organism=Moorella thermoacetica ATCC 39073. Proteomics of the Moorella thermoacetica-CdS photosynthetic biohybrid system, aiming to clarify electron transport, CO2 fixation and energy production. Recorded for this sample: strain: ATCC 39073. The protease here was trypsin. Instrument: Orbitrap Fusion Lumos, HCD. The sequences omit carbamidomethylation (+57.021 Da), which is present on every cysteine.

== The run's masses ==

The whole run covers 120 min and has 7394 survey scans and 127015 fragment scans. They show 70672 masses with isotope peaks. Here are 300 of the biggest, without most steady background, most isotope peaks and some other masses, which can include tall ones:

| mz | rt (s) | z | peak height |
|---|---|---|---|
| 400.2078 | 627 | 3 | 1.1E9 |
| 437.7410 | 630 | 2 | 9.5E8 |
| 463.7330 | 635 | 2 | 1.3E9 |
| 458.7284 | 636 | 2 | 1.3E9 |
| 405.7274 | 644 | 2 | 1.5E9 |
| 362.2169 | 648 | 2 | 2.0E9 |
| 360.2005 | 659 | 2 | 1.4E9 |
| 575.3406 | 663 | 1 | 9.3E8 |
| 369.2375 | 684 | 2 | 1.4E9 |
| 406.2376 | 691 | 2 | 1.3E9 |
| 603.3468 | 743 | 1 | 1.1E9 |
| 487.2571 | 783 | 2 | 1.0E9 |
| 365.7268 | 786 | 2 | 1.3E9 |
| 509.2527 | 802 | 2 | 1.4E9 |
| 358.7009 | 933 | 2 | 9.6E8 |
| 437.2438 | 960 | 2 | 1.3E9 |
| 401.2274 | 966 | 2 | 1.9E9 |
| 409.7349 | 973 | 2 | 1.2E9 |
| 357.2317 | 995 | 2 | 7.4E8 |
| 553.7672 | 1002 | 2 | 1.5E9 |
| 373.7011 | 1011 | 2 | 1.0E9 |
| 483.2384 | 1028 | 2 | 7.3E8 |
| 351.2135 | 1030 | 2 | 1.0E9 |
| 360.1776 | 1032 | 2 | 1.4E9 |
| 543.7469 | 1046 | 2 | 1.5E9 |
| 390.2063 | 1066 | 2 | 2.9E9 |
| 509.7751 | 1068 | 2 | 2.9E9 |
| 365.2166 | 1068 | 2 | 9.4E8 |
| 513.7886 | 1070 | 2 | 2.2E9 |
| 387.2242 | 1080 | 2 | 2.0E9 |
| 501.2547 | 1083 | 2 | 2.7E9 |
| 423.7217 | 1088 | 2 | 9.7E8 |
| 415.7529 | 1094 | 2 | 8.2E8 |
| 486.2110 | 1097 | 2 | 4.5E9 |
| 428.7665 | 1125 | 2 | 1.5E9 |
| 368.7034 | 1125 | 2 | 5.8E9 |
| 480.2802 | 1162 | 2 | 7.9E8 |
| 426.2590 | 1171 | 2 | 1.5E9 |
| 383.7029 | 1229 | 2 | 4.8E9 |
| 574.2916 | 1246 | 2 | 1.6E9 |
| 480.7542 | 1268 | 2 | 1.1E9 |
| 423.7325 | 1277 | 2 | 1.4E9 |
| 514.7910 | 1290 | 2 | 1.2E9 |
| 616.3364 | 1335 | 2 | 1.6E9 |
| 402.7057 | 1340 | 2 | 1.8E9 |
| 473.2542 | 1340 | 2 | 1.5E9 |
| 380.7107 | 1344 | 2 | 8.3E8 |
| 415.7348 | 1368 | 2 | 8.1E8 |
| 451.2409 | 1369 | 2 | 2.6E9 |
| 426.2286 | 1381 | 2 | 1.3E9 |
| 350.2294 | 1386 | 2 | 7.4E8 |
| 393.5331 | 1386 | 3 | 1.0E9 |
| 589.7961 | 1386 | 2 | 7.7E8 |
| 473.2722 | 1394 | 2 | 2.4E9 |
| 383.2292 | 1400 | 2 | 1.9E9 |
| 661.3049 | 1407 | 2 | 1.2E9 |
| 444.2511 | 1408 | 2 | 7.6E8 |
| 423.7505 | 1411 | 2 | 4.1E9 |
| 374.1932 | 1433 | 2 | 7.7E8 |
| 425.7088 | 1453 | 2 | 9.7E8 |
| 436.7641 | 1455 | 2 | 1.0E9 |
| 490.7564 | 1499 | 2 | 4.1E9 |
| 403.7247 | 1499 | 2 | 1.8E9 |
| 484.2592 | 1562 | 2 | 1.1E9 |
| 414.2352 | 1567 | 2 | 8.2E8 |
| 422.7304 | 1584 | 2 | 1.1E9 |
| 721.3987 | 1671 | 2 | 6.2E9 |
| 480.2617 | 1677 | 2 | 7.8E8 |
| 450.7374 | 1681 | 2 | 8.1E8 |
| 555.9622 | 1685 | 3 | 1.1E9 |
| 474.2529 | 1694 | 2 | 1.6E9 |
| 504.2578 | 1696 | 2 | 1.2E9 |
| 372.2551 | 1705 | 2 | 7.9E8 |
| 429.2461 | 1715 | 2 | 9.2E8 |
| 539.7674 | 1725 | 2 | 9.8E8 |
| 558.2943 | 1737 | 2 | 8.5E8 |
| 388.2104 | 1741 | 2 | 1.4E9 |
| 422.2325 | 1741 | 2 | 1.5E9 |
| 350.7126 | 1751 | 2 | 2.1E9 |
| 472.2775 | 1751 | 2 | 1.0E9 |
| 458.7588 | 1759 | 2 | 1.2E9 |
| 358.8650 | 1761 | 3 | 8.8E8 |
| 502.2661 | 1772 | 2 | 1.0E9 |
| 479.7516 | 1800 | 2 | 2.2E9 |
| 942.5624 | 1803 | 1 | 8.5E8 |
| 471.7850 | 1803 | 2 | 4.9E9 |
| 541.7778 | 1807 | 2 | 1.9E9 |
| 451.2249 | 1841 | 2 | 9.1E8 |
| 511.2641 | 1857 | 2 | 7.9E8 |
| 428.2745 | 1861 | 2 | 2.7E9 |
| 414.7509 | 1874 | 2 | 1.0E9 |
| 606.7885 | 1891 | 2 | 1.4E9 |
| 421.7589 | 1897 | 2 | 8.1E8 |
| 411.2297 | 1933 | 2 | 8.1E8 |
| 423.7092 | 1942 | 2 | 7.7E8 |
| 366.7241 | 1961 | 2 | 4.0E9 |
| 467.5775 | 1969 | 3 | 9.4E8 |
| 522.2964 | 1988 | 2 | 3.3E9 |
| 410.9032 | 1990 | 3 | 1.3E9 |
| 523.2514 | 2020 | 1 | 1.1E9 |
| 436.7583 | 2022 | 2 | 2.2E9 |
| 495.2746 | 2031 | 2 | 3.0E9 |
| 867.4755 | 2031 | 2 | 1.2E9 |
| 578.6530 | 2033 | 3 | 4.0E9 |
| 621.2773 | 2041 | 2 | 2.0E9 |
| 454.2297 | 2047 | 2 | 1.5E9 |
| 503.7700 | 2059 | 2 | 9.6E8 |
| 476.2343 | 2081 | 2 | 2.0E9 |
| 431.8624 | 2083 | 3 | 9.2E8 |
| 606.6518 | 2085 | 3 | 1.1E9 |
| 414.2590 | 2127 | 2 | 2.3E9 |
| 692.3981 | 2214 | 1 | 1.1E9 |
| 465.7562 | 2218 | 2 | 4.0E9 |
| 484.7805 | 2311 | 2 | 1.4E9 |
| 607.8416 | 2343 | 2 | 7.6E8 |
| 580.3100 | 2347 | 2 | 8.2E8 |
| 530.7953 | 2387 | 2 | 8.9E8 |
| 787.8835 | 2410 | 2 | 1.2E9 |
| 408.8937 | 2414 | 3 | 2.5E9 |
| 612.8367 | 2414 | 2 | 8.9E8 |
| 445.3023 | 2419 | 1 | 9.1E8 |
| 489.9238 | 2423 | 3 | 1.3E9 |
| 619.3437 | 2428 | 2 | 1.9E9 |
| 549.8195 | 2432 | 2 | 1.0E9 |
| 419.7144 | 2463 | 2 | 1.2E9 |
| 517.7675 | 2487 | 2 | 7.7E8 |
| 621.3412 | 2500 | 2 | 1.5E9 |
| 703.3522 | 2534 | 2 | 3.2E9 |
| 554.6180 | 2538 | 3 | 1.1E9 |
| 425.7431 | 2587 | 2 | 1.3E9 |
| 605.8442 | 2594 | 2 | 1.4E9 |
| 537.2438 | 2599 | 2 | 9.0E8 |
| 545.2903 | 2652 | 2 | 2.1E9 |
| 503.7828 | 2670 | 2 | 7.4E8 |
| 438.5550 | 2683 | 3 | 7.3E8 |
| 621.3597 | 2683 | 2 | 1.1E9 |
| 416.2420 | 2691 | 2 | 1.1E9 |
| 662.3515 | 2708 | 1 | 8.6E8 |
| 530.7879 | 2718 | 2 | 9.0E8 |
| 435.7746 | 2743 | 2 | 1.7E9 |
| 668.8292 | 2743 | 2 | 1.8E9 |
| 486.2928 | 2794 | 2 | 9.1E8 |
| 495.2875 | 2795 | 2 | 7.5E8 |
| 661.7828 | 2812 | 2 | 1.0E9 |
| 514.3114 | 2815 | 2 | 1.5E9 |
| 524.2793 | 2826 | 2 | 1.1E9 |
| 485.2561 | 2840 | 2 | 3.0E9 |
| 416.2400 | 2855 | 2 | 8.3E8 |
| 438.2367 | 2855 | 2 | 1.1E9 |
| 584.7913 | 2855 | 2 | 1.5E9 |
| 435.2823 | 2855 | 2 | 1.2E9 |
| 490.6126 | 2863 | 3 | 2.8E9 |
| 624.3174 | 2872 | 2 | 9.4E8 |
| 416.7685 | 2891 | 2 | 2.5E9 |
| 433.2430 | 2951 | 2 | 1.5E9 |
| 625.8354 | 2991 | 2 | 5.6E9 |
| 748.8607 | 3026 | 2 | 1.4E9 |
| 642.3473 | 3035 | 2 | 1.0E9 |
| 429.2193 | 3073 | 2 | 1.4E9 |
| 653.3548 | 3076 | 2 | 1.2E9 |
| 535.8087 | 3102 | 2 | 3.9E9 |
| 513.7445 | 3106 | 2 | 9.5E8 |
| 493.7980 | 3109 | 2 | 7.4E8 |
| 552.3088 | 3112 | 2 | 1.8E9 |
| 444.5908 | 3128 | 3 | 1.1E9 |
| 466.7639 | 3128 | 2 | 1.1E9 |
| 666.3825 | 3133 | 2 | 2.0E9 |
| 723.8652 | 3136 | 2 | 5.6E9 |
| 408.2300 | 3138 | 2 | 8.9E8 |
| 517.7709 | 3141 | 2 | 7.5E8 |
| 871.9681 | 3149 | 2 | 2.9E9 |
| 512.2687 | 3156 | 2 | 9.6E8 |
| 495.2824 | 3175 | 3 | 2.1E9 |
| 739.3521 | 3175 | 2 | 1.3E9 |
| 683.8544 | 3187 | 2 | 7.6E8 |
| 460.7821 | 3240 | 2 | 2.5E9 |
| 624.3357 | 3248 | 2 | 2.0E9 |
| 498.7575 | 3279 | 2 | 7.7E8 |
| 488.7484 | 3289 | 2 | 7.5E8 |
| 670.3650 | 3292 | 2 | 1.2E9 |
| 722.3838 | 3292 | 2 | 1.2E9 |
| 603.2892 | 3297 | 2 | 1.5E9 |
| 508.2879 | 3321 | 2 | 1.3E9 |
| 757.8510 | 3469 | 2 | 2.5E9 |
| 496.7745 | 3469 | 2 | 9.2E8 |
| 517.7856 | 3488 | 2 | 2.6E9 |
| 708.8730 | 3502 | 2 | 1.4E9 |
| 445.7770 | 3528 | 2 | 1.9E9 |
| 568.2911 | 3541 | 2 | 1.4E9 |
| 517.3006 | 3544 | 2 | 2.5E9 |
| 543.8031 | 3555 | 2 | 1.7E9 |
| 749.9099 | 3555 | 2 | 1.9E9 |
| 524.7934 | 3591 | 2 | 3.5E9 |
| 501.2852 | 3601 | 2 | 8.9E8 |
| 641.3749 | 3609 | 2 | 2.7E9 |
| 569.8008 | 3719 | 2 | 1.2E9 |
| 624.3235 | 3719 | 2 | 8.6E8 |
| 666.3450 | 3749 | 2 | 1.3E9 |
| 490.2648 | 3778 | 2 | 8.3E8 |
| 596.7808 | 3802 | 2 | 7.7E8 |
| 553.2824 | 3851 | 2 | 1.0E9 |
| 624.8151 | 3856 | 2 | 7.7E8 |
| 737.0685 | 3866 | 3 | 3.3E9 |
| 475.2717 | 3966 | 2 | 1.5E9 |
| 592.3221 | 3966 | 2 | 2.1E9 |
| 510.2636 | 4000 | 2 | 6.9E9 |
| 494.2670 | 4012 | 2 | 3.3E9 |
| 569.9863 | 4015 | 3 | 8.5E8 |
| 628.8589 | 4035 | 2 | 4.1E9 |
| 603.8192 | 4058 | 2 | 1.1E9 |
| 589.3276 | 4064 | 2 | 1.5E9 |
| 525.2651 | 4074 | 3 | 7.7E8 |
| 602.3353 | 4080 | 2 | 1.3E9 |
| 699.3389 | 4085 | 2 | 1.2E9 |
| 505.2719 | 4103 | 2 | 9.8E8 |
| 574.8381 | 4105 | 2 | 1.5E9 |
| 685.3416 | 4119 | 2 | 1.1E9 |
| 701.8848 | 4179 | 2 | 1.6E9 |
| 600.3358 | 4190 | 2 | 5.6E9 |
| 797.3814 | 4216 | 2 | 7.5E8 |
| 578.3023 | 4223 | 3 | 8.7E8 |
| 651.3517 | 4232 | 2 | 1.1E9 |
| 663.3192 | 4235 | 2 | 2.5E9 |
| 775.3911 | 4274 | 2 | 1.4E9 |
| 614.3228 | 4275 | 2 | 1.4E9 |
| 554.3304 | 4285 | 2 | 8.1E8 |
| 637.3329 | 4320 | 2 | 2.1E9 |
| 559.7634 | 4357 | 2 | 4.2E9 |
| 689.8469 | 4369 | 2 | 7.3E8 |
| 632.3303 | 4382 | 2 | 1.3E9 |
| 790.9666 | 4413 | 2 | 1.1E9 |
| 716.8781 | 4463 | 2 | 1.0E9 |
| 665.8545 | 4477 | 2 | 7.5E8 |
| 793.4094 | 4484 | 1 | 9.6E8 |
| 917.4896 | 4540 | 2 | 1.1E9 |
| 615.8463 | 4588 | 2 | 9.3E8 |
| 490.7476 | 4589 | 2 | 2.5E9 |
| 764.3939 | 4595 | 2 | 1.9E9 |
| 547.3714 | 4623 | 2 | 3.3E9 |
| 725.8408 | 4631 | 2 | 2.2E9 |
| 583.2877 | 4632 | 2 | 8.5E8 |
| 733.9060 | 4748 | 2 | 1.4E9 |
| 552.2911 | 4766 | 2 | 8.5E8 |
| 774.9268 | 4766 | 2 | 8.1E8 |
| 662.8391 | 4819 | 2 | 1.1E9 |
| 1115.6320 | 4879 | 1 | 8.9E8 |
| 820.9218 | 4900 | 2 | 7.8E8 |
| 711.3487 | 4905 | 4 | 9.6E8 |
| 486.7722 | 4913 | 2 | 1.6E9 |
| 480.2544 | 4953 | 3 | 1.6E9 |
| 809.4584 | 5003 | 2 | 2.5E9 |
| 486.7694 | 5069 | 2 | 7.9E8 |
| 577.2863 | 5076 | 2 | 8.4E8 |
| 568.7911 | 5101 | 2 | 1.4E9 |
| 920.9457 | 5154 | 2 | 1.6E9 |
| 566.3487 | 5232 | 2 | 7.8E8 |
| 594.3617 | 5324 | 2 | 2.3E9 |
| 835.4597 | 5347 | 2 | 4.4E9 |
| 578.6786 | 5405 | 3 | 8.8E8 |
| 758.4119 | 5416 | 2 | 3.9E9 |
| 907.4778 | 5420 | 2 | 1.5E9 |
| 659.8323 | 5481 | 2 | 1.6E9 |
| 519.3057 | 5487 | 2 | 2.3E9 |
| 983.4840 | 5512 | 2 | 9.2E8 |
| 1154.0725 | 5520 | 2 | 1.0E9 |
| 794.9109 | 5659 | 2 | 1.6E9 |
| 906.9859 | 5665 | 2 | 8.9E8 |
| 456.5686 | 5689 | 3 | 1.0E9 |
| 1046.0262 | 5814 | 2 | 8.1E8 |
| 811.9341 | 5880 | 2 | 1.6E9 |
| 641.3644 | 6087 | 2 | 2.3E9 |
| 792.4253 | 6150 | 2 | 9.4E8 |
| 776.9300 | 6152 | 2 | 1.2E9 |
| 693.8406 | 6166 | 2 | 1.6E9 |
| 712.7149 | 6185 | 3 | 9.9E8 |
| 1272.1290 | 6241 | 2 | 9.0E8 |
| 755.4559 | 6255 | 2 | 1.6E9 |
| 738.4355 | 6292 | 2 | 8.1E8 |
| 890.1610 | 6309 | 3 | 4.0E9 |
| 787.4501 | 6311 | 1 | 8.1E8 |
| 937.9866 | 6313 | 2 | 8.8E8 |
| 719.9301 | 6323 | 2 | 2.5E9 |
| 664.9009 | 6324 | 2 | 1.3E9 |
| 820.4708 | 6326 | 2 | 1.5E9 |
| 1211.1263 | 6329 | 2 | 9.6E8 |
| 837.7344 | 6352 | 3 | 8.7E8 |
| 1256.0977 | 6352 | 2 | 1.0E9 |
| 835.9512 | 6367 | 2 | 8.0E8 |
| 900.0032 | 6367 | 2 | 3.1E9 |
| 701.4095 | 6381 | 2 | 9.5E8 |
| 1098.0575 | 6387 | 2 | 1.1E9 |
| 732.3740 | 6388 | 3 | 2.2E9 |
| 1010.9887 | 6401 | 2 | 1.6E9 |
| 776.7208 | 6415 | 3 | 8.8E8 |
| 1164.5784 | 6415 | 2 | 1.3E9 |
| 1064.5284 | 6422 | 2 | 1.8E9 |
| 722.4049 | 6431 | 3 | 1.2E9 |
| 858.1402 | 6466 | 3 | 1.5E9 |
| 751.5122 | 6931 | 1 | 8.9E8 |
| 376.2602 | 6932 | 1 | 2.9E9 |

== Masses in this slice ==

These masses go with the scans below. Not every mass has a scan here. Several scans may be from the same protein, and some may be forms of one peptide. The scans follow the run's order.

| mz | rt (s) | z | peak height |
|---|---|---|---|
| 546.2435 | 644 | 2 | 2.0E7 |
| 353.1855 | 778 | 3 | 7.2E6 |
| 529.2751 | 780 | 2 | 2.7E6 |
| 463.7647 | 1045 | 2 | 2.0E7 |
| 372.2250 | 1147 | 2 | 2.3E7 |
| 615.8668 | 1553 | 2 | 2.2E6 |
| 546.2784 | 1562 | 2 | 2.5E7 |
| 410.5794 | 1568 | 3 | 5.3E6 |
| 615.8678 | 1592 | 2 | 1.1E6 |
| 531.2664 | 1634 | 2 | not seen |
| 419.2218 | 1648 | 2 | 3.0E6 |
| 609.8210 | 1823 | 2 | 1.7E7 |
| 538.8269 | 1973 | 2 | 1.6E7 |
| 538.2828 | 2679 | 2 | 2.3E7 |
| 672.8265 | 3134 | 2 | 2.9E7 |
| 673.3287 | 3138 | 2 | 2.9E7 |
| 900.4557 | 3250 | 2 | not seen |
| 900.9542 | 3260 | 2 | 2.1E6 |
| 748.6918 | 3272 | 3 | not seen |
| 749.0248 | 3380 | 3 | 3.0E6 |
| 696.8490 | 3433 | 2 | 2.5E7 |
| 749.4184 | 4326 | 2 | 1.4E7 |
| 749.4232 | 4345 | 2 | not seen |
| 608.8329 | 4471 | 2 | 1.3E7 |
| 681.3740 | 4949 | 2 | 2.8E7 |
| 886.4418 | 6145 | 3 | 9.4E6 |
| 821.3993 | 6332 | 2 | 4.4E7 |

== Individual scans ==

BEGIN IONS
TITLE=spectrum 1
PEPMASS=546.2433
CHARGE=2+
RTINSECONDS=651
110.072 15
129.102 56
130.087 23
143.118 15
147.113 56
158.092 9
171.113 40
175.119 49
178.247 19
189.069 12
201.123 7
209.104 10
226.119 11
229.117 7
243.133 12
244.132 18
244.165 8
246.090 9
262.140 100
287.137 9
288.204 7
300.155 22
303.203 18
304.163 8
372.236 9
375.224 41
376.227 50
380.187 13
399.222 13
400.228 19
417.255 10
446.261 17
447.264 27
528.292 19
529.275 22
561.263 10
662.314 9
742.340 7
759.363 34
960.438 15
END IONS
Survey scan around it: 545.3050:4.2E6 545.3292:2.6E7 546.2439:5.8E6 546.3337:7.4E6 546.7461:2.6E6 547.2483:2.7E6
Match: no reliable match

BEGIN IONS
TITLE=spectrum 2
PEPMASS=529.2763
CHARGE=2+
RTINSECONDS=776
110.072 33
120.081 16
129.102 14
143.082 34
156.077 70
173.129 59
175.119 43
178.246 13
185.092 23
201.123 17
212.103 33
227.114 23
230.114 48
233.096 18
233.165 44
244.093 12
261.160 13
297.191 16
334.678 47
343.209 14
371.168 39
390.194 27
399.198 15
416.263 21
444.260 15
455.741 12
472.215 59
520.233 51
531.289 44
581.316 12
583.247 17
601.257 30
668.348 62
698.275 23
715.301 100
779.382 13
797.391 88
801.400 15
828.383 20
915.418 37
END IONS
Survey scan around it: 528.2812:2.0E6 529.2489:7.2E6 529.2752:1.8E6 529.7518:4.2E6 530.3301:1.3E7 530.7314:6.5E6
Match: FIESHTPAR
Probability: 0.99
Identified fragments: immonium H 110.072 | immonium F 120.081 | y1 175.119 | a2 233.165 | b2 261.160 | y6++ 334.678 | y3 343.209 | y7-H2O++ 390.194 | y7++ 399.198 | y4 444.260 | y8++ 455.741 | y5 581.316 | y6 668.348 | y7-H2O 779.382 | y7 797.391

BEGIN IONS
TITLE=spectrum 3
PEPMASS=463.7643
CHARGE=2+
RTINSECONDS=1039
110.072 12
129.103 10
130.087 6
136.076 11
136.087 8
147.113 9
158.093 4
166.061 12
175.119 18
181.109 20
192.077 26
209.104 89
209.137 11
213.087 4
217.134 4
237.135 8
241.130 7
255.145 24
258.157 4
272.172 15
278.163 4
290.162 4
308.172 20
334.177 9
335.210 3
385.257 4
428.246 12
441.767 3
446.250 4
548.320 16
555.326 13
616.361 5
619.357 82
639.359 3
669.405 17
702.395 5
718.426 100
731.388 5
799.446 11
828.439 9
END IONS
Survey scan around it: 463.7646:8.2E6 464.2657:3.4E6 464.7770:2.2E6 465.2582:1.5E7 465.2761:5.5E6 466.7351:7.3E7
Match: AHVAYIPR
Probability: 0.99
Identified fragments: immonium H 110.072 | immonium Y 136.076 | y1-NH3 158.093 | y1 175.119 | a2 181.109 | b2 209.104 | int. HV 237.135 | y2-NH3 255.145 | y2 272.172 | b3-H2O 290.162 | b3 308.172 | int. VAY 334.177 | y3 385.257 | y7++ 428.246 | y4 548.320 | y5 619.357 | y6 718.426

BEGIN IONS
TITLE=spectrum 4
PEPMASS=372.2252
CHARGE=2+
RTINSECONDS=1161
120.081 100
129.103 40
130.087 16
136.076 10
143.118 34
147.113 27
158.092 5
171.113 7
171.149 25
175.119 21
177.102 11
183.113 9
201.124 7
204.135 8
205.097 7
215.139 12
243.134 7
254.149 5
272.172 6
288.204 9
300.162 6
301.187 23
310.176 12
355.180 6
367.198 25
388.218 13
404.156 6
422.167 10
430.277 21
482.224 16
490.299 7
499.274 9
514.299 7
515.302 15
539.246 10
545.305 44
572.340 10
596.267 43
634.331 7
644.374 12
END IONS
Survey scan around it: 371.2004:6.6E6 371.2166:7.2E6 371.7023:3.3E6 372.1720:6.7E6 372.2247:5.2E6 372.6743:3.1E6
Match: VVDIAAR
Probability: 0.99
Identified fragments: y1-NH3 158.092 | a2 171.149 | y1 175.119 | y3-NH3 300.162 | y4 430.277 | y5 545.305 | y6 644.374

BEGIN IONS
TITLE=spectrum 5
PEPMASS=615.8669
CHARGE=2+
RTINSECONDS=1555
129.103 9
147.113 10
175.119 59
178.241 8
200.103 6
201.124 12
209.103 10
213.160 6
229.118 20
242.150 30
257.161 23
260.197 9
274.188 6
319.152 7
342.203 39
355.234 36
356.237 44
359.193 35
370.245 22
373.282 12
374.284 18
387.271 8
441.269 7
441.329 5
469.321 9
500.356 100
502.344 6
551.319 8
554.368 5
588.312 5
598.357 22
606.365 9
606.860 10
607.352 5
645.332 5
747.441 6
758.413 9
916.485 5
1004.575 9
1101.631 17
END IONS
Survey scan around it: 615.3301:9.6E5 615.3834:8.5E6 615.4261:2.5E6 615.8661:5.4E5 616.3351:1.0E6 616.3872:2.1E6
Match: KPGSLTITSAVR picked at isotope +1
Probability: 0.90
Identified fragments: y1 175.119 | y2-NH3 257.161 | y2 274.188 | int. GSLT 359.193 | y11++ 551.319 | prec-H2O++ 606.365 | y7 747.441 | y10 1004.575 | y11 1101.631

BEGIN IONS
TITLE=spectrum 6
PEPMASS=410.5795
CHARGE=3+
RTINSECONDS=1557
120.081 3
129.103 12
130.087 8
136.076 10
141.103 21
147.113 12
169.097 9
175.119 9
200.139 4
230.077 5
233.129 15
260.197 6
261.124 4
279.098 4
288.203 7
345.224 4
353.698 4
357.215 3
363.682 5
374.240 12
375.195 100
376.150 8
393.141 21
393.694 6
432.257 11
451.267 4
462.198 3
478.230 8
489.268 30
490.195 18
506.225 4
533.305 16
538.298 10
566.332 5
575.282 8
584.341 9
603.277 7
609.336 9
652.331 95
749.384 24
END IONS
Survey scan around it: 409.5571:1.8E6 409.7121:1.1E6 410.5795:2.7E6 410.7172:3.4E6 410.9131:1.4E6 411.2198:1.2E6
Match: KPGSLTITSAVR
Probability: 0.90
Identified fragments: y1 175.119 | y3 345.224 | y4 432.257 | y5 533.305 | b6-H2O 566.332 | b6 584.341

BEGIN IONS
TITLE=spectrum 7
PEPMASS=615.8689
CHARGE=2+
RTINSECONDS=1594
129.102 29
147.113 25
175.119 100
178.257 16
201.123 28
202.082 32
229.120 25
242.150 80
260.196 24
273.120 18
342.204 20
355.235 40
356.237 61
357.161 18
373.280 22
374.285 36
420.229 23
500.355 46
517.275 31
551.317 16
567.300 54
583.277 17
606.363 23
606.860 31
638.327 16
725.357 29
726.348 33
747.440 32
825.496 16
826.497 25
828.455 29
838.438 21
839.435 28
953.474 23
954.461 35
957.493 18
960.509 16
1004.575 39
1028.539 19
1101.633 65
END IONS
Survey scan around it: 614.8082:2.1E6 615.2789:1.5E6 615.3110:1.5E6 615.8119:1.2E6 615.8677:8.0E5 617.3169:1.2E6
Match: KPGSLTITSAVR picked at isotope +1
Probability: 0.80
Other possibilities: anything else (confidence 0.20)
Identified fragments: y1 175.119 | y11++ 551.317 | prec-H2O++ 606.363 | prec-H2O++ iso1 606.860 | y7 747.440 | y10 1004.575 | y11 1101.633

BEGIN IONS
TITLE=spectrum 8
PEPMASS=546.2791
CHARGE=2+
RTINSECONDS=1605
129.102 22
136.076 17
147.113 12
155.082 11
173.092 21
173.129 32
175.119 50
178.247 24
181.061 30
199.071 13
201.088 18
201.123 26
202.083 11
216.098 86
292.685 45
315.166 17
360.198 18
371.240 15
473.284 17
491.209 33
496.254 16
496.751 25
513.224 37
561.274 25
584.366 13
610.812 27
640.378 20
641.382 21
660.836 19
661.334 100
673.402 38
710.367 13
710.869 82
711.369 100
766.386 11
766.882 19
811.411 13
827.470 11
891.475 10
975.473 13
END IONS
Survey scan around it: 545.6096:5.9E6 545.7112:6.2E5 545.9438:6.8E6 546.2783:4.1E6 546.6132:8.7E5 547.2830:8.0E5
Match: AEAM(+15.99)SLIQGR
Probability: 0.99
Identified fragments: a2 173.092 | y1 175.119 | b2 201.088 | y3 360.198 | y4 473.284 | y6 673.402 | y8-CH4SO 827.470 | y8 891.475

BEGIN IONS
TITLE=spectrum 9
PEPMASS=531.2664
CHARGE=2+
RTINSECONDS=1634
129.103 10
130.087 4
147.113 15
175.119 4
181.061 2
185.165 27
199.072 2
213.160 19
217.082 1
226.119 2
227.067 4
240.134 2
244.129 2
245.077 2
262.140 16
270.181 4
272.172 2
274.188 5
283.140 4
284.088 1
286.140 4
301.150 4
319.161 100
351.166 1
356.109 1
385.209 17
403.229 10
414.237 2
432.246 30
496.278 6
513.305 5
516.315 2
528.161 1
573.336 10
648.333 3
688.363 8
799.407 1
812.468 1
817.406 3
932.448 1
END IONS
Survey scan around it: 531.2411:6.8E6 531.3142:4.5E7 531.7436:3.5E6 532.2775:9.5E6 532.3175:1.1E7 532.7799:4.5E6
Match: GNEITLSGDR
Probability: 0.60
Other possibilities: anything else (confidence 0.40)
Identified fragments: y1 175.119 | b3-NH3 284.088 | y6 648.333
Looks chimeric with: EDEDGIEVR (2+), giving b2 245.077 | y2 274.188 | y3 403.229 | y4 516.315 | y5 573.336 | y6 688.363 | y7 817.406

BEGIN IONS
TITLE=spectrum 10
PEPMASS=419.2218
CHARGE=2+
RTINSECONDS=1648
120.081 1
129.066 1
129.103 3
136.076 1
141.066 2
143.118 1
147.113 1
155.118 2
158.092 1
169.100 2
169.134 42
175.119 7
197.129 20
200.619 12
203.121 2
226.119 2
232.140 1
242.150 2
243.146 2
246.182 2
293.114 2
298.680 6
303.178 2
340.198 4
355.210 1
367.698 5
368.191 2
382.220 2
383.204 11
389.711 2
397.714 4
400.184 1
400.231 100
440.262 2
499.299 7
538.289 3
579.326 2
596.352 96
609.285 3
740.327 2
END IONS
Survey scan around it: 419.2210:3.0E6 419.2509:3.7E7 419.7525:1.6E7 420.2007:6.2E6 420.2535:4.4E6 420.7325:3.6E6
Match: ADIYEVK
Probability: 0.40
Other possibilities: anything else (confidence 0.60)
Identified fragments: y1-H2O 129.103 | immonium Y 136.076 | y1 147.113 | y2 246.182 | y4 538.289

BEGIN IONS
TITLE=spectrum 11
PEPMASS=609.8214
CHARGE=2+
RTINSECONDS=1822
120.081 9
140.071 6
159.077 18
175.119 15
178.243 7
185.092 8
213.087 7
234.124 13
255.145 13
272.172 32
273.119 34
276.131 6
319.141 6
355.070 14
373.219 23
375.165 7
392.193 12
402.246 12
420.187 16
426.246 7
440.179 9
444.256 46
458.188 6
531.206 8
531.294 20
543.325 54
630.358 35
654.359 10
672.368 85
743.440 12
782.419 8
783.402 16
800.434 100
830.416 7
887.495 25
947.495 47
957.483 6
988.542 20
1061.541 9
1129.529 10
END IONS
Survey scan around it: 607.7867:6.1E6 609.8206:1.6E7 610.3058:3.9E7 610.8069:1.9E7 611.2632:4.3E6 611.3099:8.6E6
Match: ETTSGLVEVQR
Probability: 0.99
Identified fragments: y1 175.119 | b2-H2O 213.087 | y3 402.246 | y8++ 444.256 | b5-H2O 458.188 | y4 531.294 | y5 630.358 | y6 743.440 | y8 887.495 | y9 988.542
Looks chimeric with: TGNFQEVATPR (2+), giving b2 159.077 | y2 272.172 | b3 273.119 | y3 373.219 | b4 420.187 | y5 543.325 | y6 672.368 | y8 947.495 | y9 1061.541

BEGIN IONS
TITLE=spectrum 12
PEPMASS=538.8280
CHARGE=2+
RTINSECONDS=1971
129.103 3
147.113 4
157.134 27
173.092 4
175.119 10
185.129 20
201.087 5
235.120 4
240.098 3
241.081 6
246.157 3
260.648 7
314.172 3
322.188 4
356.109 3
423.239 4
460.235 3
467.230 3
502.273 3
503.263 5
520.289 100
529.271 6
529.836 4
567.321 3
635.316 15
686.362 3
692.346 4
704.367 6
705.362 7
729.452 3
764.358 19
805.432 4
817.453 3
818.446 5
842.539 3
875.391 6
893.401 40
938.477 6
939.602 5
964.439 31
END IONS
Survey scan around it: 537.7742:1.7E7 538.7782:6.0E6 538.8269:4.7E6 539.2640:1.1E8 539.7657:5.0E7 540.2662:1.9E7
Match: HPLVQEIIK
Probability: 0.90
Identified fragments: y1-H2O 129.103 | y1 147.113 | b2 235.120 | b6-H2O 686.362 | b6 704.367 | y6 729.452 | b7 817.453 | y7 842.539 | y8 939.602
Looks chimeric with: LAEEDPTFR (2+), giving y1 175.119 | b2 185.129 | b3 314.172 | y2 322.188 | y3 423.239 | y4 520.289 | y5 635.316 | y6 764.358 | y7 893.401 | y8 964.439

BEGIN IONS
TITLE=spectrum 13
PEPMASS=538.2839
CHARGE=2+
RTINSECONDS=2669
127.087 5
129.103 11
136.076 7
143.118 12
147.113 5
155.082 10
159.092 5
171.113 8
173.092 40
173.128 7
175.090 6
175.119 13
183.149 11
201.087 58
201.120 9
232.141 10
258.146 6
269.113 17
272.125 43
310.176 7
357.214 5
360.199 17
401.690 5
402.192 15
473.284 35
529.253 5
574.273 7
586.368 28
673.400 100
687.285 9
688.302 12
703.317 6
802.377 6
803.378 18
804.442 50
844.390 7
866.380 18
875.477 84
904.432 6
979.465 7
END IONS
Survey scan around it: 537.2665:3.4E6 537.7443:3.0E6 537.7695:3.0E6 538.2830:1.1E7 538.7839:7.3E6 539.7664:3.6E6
Against scan 8, this peptide measures about 15.99 Da lighter. Shared peaks include scan 8's b2, y1, y3, y4 and y6. Shifted by that mass: that scan's y8 to 875.477.
Match: AEAMSLIQGR
Probability: 0.99
Identified fragments: a2 173.092 | y1 175.119 | b2 201.087 | y2 232.141 | b3 272.125 | y3 360.199 | y4 473.284 | y5 586.368 | y6 673.400 | y7 804.442 | y8 875.477

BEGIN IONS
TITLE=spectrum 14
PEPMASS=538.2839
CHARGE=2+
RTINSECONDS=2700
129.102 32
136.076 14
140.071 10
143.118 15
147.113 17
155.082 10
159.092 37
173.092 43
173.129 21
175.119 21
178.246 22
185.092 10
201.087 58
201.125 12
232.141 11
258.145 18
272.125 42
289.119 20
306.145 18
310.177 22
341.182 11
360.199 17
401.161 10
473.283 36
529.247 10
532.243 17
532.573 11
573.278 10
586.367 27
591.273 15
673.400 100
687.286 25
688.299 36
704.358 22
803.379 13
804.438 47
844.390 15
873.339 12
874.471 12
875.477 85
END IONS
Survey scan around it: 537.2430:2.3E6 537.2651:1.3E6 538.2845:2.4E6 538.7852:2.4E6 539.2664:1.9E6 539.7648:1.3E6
Same precursor as scan 13. Recurring here: scan 13's y1, y2, y3, y4, y5, y6, y7 and y8.
Match: AEAMSLIQGR
Probability: 0.99
Identified fragments: a2 173.092 | int. SL-CO 173.129 | y1 175.119 | b2 201.087 | int. SL 201.125 | y2 232.141 | b3 272.125 | y3 360.199 | y4 473.283 | y5 586.367 | y6 673.400 | y7 804.438 | y8 875.477

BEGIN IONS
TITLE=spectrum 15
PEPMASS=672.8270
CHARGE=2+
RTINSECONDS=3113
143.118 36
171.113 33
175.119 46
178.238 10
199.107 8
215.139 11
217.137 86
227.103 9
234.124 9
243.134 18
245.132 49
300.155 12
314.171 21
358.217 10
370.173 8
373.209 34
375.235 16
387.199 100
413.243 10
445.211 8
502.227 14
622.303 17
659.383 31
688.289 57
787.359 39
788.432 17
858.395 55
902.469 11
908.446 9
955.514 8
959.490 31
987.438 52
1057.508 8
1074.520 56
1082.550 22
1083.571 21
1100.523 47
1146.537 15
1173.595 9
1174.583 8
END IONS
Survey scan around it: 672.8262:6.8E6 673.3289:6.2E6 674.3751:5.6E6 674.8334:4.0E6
Match: MIIEAVGEDPDR
Probability: 0.99
Identified fragments: int. AV-CO 143.118 | int. AV 171.113 | y1 175.119 | int. IE-CO 215.139 | a2 217.137 | int. IE 243.134 | b2 245.132 | int. EAV 300.155 | int. IEA 314.171 | b3 358.217 | y3-NH3 370.173 | y3 387.199 | int. IEAV 413.243 | y4 502.227 | y6 688.289 | y7 787.359 | y8 858.395 | y9 987.438 | y10 1100.523

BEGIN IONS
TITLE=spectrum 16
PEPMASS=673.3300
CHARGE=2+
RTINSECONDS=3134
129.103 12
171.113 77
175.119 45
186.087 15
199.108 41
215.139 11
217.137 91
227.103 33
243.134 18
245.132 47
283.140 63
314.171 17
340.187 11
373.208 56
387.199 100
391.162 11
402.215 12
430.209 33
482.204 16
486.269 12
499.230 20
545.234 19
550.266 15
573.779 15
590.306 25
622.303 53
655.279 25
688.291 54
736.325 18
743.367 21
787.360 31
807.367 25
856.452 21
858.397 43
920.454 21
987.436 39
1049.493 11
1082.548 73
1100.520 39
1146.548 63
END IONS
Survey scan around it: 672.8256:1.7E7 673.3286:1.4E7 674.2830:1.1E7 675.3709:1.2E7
Match: MIIEAVGEDPDR picked at isotope +1
Probability: 0.99
Identified fragments: y1 175.119 | a2 217.137 | b2 245.132 | int. IEA 314.171 | y3 387.199 | y6 688.291 | y7 787.360 | y8 858.397 | y9 987.436 | y10 1100.520

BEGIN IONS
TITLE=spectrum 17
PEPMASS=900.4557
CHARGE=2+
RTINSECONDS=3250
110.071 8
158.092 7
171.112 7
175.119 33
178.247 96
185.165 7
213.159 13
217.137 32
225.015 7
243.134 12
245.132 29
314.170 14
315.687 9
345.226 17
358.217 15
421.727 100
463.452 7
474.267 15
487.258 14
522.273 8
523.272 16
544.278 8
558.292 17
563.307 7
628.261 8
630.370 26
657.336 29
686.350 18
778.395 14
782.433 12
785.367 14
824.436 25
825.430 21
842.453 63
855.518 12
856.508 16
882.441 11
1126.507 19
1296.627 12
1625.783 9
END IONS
Compared with scan 15, the neutral mass is about 455.26 Da heavier. Shared peaks include that scan's b2, b3 and y1. Moved by the same mass: scan 15's y3 to 842.453 (y7 here).
Match: MIIEAVGEDPDREGLR
Probability: 0.99
Identified fragments: y1-NH3 158.092 | int. AV 171.112 | y1 175.119 | a2 217.137 | int. IE 243.134 | b2 245.132 | int. IEA 314.170 | y3 345.226 | b3 358.217 | y4 474.267 | b4 487.258 | b5 558.292 | y5 630.370 | y12++ 657.336 | y14++ 778.395 | y7-H2O 824.436 | b8-H2O 825.430 | y7 842.453 | y10-NH3 1126.507 | y12-NH3 1296.627 | b15 1625.783

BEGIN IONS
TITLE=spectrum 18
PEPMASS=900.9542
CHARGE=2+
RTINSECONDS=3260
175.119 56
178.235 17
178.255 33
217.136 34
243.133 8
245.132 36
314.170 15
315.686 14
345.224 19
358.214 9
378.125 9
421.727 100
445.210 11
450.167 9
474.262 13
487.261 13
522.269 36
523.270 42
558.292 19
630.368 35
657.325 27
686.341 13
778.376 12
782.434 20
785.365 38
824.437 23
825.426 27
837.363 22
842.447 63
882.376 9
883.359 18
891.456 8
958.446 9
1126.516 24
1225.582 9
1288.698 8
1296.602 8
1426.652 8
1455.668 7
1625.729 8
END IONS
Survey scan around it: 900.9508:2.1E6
Match: MIIEAVGEDPDREGLR picked at isotope +1
Probability: 0.99
Identified fragments: y1 175.119 | a2 217.136 | int. IE 243.133 | b2 245.132 | int. IEA 314.170 | y3 345.224 | b3 358.214 | y4 474.262 | b4 487.261 | b5 558.292 | y5 630.368 | y12++ 657.325 | y14++ 778.376 | y7-H2O 824.437 | b8-H2O 825.426 | y7 842.447 | prec-H2O++ 891.456 | b9 958.446 | y10-NH3 1126.516 | y11-NH3 1225.582 | y12-NH3 1296.602 | b13 1455.668

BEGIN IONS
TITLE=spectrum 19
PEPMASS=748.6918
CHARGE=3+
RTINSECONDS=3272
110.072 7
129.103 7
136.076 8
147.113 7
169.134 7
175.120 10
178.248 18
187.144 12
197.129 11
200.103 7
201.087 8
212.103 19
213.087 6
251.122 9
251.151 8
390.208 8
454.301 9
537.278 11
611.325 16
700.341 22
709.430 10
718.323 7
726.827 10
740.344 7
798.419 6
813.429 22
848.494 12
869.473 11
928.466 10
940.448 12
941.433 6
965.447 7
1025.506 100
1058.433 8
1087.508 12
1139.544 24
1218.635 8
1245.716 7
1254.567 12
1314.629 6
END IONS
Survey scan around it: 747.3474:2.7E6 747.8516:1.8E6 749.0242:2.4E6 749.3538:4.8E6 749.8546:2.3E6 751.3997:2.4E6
Match: LTTGNN(+0.98)GEAANIFGHQDENLK
Probability: 0.45
Other possibilities: LTTGN(+0.98)NGEAANIFGHQDENLK (confidence 0.10); anything else (confidence 0.45)
Identified fragments, assuming the first: immonium H 110.072 | y1-H2O 129.103 | y1 147.113 | a2 187.144 | b2-H2O 197.129 | y8 940.448 | y9 1087.508 | b12-H2O 1139.544 | y11 1314.629

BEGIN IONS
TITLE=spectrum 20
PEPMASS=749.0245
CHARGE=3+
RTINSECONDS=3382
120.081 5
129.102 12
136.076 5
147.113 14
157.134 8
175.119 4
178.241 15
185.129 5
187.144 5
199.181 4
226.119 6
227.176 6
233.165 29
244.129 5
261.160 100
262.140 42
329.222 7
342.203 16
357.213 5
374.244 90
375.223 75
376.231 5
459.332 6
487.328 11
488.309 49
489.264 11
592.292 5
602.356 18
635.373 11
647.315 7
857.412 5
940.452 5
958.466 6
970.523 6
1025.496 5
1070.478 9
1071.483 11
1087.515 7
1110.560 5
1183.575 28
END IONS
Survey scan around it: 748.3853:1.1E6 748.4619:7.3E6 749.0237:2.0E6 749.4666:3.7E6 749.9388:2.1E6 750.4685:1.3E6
Match: LTTGNN(+0.98)GEAANIFGHQDENLK picked at isotope +1
Probability: 0.45
Other possibilities: LTTGNNGEAAN(+0.98)IFGHQDENLK picked at isotope +1 (confidence 0.10); LTTGN(+0.98)NGEAANIFGHQDENLK picked at isotope +1 (confidence 0.05); anything else (confidence 0.40)
Identified fragments, assuming the first: immonium F 120.081 | y1-H2O 129.102 | y1 147.113 | a2 187.144 | y3-NH3 357.213 | y3 374.244 | y10-NH3++ 592.292 | y8 940.452 | y9-NH3 1070.478 | y9-NH3 iso1 1071.483 | y9 1087.515 | y10-NH3 1183.575

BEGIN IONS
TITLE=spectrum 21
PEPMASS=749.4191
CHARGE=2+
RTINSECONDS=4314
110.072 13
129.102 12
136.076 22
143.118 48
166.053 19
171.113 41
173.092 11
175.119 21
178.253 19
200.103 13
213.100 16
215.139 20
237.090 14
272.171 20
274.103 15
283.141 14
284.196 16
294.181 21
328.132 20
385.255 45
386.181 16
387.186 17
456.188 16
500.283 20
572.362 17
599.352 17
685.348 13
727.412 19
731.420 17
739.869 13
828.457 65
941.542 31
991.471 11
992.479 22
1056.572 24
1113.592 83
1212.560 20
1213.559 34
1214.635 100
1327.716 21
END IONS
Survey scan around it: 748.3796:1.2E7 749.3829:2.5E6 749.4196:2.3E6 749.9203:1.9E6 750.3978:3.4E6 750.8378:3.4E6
Match: AVITGDITQVDLPR
Probability: 0.99
Identified fragments: a2 143.118 | b2 171.113 | y1 175.119 | int. IT 215.139 | y2 272.171 | int. TGD 274.103 | b3 284.196 | y3 385.255 | int. ITGD 387.186 | y4 500.283 | y5 599.352 | y6 727.412 | y7 828.457 | y8 941.542 | y9 1056.572 | b11 1113.592 | y11 1214.635 | y12 1327.716

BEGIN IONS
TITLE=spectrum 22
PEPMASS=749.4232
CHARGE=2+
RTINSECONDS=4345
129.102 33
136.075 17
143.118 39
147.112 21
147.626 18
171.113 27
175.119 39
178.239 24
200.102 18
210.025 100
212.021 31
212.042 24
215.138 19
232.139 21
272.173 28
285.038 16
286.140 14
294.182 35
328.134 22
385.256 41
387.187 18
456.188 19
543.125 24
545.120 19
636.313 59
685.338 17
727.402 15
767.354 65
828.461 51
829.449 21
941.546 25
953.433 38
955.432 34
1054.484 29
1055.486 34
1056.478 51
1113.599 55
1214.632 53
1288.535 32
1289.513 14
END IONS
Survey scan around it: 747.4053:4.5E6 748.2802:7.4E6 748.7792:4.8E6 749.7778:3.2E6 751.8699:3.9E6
Same precursor as scan 21. Recurring here: scan 21's b11, y1, y2, y3, y6, y7, y8 and y11.
Match: AVITGDITQVDLPR
Probability: 0.90
Identified fragments: a2 143.118 | b2 171.113 | y1 175.119 | y2 272.173 | int. GDI 286.140 | y3 385.256 | int. ITGD 387.187 | y6 727.402 | y7 828.461 | y8 941.546 | b11 1113.599 | y11 1214.632

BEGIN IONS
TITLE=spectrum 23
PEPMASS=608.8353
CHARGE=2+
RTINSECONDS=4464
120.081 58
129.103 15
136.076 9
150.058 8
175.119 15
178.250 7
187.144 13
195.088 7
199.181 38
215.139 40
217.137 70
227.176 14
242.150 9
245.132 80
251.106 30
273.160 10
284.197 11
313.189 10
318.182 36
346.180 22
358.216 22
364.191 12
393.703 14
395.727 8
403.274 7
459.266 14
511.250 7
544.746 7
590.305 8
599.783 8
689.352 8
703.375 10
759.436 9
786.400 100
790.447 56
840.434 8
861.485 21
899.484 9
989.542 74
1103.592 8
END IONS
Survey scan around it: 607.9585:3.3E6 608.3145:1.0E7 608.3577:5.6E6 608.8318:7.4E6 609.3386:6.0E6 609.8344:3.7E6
Match: LGFLPGDLQEK
Probability: 0.90
Identified fragments: immonium F 120.081 | y1-H2O 129.103 | b3 318.182 | y7++ 393.703 | int. PGDLQ 511.250 | y6 689.352 | y7 786.400 | y8 899.484
Looks chimeric with: LLGAAPELYIR (2+), giving y1 175.119 | b2 227.176 | b3 284.197 | y6 790.447 | y7 861.485 | y9 989.542

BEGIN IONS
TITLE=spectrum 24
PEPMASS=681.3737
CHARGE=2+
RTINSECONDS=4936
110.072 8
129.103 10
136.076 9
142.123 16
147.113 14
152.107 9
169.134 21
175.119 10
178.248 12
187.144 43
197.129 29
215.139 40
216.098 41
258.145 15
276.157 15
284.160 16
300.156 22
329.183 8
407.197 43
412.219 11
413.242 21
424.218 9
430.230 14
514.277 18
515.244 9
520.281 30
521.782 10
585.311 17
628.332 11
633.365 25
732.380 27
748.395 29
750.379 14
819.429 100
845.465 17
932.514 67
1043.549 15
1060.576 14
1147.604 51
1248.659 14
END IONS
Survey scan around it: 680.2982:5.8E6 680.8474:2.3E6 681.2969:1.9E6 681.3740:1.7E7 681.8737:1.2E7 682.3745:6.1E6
Match: LTSQIADIIMEK
Probability: 0.99
Identified fragments: y1-H2O 129.103 | y1 147.113 | a2 187.144 | b2-H2O 197.129 | b2 215.139 | int. SQ 216.098 | y2-H2O 258.145 | y2 276.157 | b3-H2O 284.160 | int. IAD 300.156 | int. SQI 329.183 | y3 407.197 | b4-H2O 412.219 | int. IADI 413.242 | b4 430.230 | y4 520.281 | y9-H2O++ 521.782 | y5 633.365 | y6 748.395 | y7 819.429 | y8 932.514 | y9-NH3 1043.549 | y9 1060.576 | y10 1147.604 | y11 1248.659

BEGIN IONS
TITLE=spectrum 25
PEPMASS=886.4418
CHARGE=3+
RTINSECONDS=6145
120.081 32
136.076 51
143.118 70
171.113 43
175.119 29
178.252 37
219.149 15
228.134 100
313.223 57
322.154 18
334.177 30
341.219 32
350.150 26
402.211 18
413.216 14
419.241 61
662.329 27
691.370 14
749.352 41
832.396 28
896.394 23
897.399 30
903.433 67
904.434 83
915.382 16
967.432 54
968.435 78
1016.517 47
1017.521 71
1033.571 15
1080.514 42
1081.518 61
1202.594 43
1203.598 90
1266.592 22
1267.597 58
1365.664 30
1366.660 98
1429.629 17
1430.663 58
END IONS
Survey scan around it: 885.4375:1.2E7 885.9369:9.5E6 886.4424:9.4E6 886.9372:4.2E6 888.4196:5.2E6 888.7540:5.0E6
Match: RQDGSQDQPDLAQ(+0.98)ALGEVIYVTPR
Probability: 0.35
Other possibilities: RQDGSQDQPDLAQALGEVIYVTPR picked at isotope +1 (confidence 0.05); anything else (confidence 0.60)
Deamidation and a 13C precursor both add about 1 Da.
Identified fragments, assuming the first: immonium Y 136.076 | y1 175.119 | y4-NH3++ 228.134 | b16-H2O++ 832.396 | b17-NH3++ 897.399 | b8 915.382 | y9 1033.571

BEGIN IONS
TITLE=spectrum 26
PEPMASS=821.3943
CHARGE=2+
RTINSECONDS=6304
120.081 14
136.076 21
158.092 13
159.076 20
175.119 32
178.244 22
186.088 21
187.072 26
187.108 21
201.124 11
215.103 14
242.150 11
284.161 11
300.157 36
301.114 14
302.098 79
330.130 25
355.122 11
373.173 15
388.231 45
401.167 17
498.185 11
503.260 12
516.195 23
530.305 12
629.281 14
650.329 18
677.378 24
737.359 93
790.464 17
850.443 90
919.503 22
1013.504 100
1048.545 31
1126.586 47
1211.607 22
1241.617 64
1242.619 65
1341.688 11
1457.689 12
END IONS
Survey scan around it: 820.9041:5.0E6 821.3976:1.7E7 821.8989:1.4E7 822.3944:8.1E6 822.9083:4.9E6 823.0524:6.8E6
Match: IADMYEEIFAGINR
Probability: 0.90
Identified fragments: immonium F 120.081 | immonium Y 136.076 | y1-NH3 158.092 | y1 175.119 | int. AGI 242.150 | b3 300.157 | y5 530.305 | y6 677.378 | y7 790.464 | y8 919.503 | y9 1048.545 | y10 1211.607 | y12 1457.689
Looks chimeric with: NADVDLYISFDNVR (2+), giving b2 186.088 | b3 301.114 | y3 388.231 | y4 503.260 | y5 650.329 | y6 737.359 | y7 850.443 | y8 1013.504 | y9 1126.586 | y10 1241.617

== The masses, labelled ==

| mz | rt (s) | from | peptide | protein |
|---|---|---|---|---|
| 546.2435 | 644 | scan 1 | unassigned | - |
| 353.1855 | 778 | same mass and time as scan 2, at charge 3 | FIESHTPAR | PhoH-like protein (Q2RKW6) |
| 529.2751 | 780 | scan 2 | FIESHTPAR | PhoH-like protein (Q2RKW6) |
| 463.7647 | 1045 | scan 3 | AHVAYIPR | folE |
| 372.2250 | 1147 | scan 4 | VVDIAAR | folE |
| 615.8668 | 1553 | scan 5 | KPGSLTITSAVR picked at isotope +1 | folE |
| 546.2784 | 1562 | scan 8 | AEAM(+15.99)SLIQGR | folE |
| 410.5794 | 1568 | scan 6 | KPGSLTITSAVR | folE |
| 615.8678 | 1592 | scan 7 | KPGSLTITSAVR picked at isotope +1 (uncertain) | folE, if the peptide is right |
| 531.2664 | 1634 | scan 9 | GNEITLSGDR (uncertain) | PhoH-like protein (Q2RKW6), if the peptide is right |
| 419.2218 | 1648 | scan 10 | ADIYEVK (only a guess) | PhoH-like protein (Q2RKW6), if the peptide is right |
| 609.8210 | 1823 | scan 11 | ETTSGLVEVQR | PhoH-like protein (Q2RKW6) |
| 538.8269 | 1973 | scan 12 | HPLVQEIIK | PhoH-like protein (Q2RKW6) |
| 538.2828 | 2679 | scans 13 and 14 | AEAMSLIQGR | folE |
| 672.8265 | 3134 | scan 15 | MIIEAVGEDPDR | folE |
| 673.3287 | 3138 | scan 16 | MIIEAVGEDPDR picked at isotope +1 | folE |
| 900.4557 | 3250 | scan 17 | MIIEAVGEDPDREGLR | folE |
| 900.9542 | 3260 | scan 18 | MIIEAVGEDPDREGLR picked at isotope +1 | folE |
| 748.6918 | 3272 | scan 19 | LTTGNN(+0.98)GEAANIFGHQDENLK (only a guess) | PhoH-like protein (Q2RKW6), if the peptide is right |
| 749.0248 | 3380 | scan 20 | LTTGNN(+0.98)GEAANIFGHQDENLK picked at isotope +1 (only a guess) | PhoH-like protein (Q2RKW6), if the peptide is right |
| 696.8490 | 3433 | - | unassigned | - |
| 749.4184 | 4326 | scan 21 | AVITGDITQVDLPR | PhoH-like protein (Q2RKW6) |
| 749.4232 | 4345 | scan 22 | AVITGDITQVDLPR | PhoH-like protein (Q2RKW6) |
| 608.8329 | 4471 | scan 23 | LGFLPGDLQEK | PhoH-like protein (Q2RKW6) |
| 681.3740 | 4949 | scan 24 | LTSQIADIIMEK | folE |
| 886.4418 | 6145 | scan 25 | RQDGSQDQPDLAQ(+0.98)ALGEVIYVTPR (only a guess) | PhoH-like protein (Q2RKW6), if the peptide is right |
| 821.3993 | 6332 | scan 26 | IADMYEEIFAGINR | folE |

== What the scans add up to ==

- Scans 2, 11, 12, 21, 22 and 23: 5 peptides of PhoH-like protein (Moth_0593, Q2RKW6). These scans cover residues 34-42, 183-193, 267-291 and 312-320 of its 333 residues. Scans 9, 10, 19, 20 and 25 may belong here too.
- Scans 3, 4, 5, 6, 8, 13, 14, 15, 16, 17, 18, 24 and 26: 8 peptides of GTP cyclohydrolase 1 (folE, Q2RLE7). These scans cover residues 12-27, 33-46, 86-93, 105-111, 119-130, 154-165 and 176-185 of its 185 residues. Scan 7 may belong here too.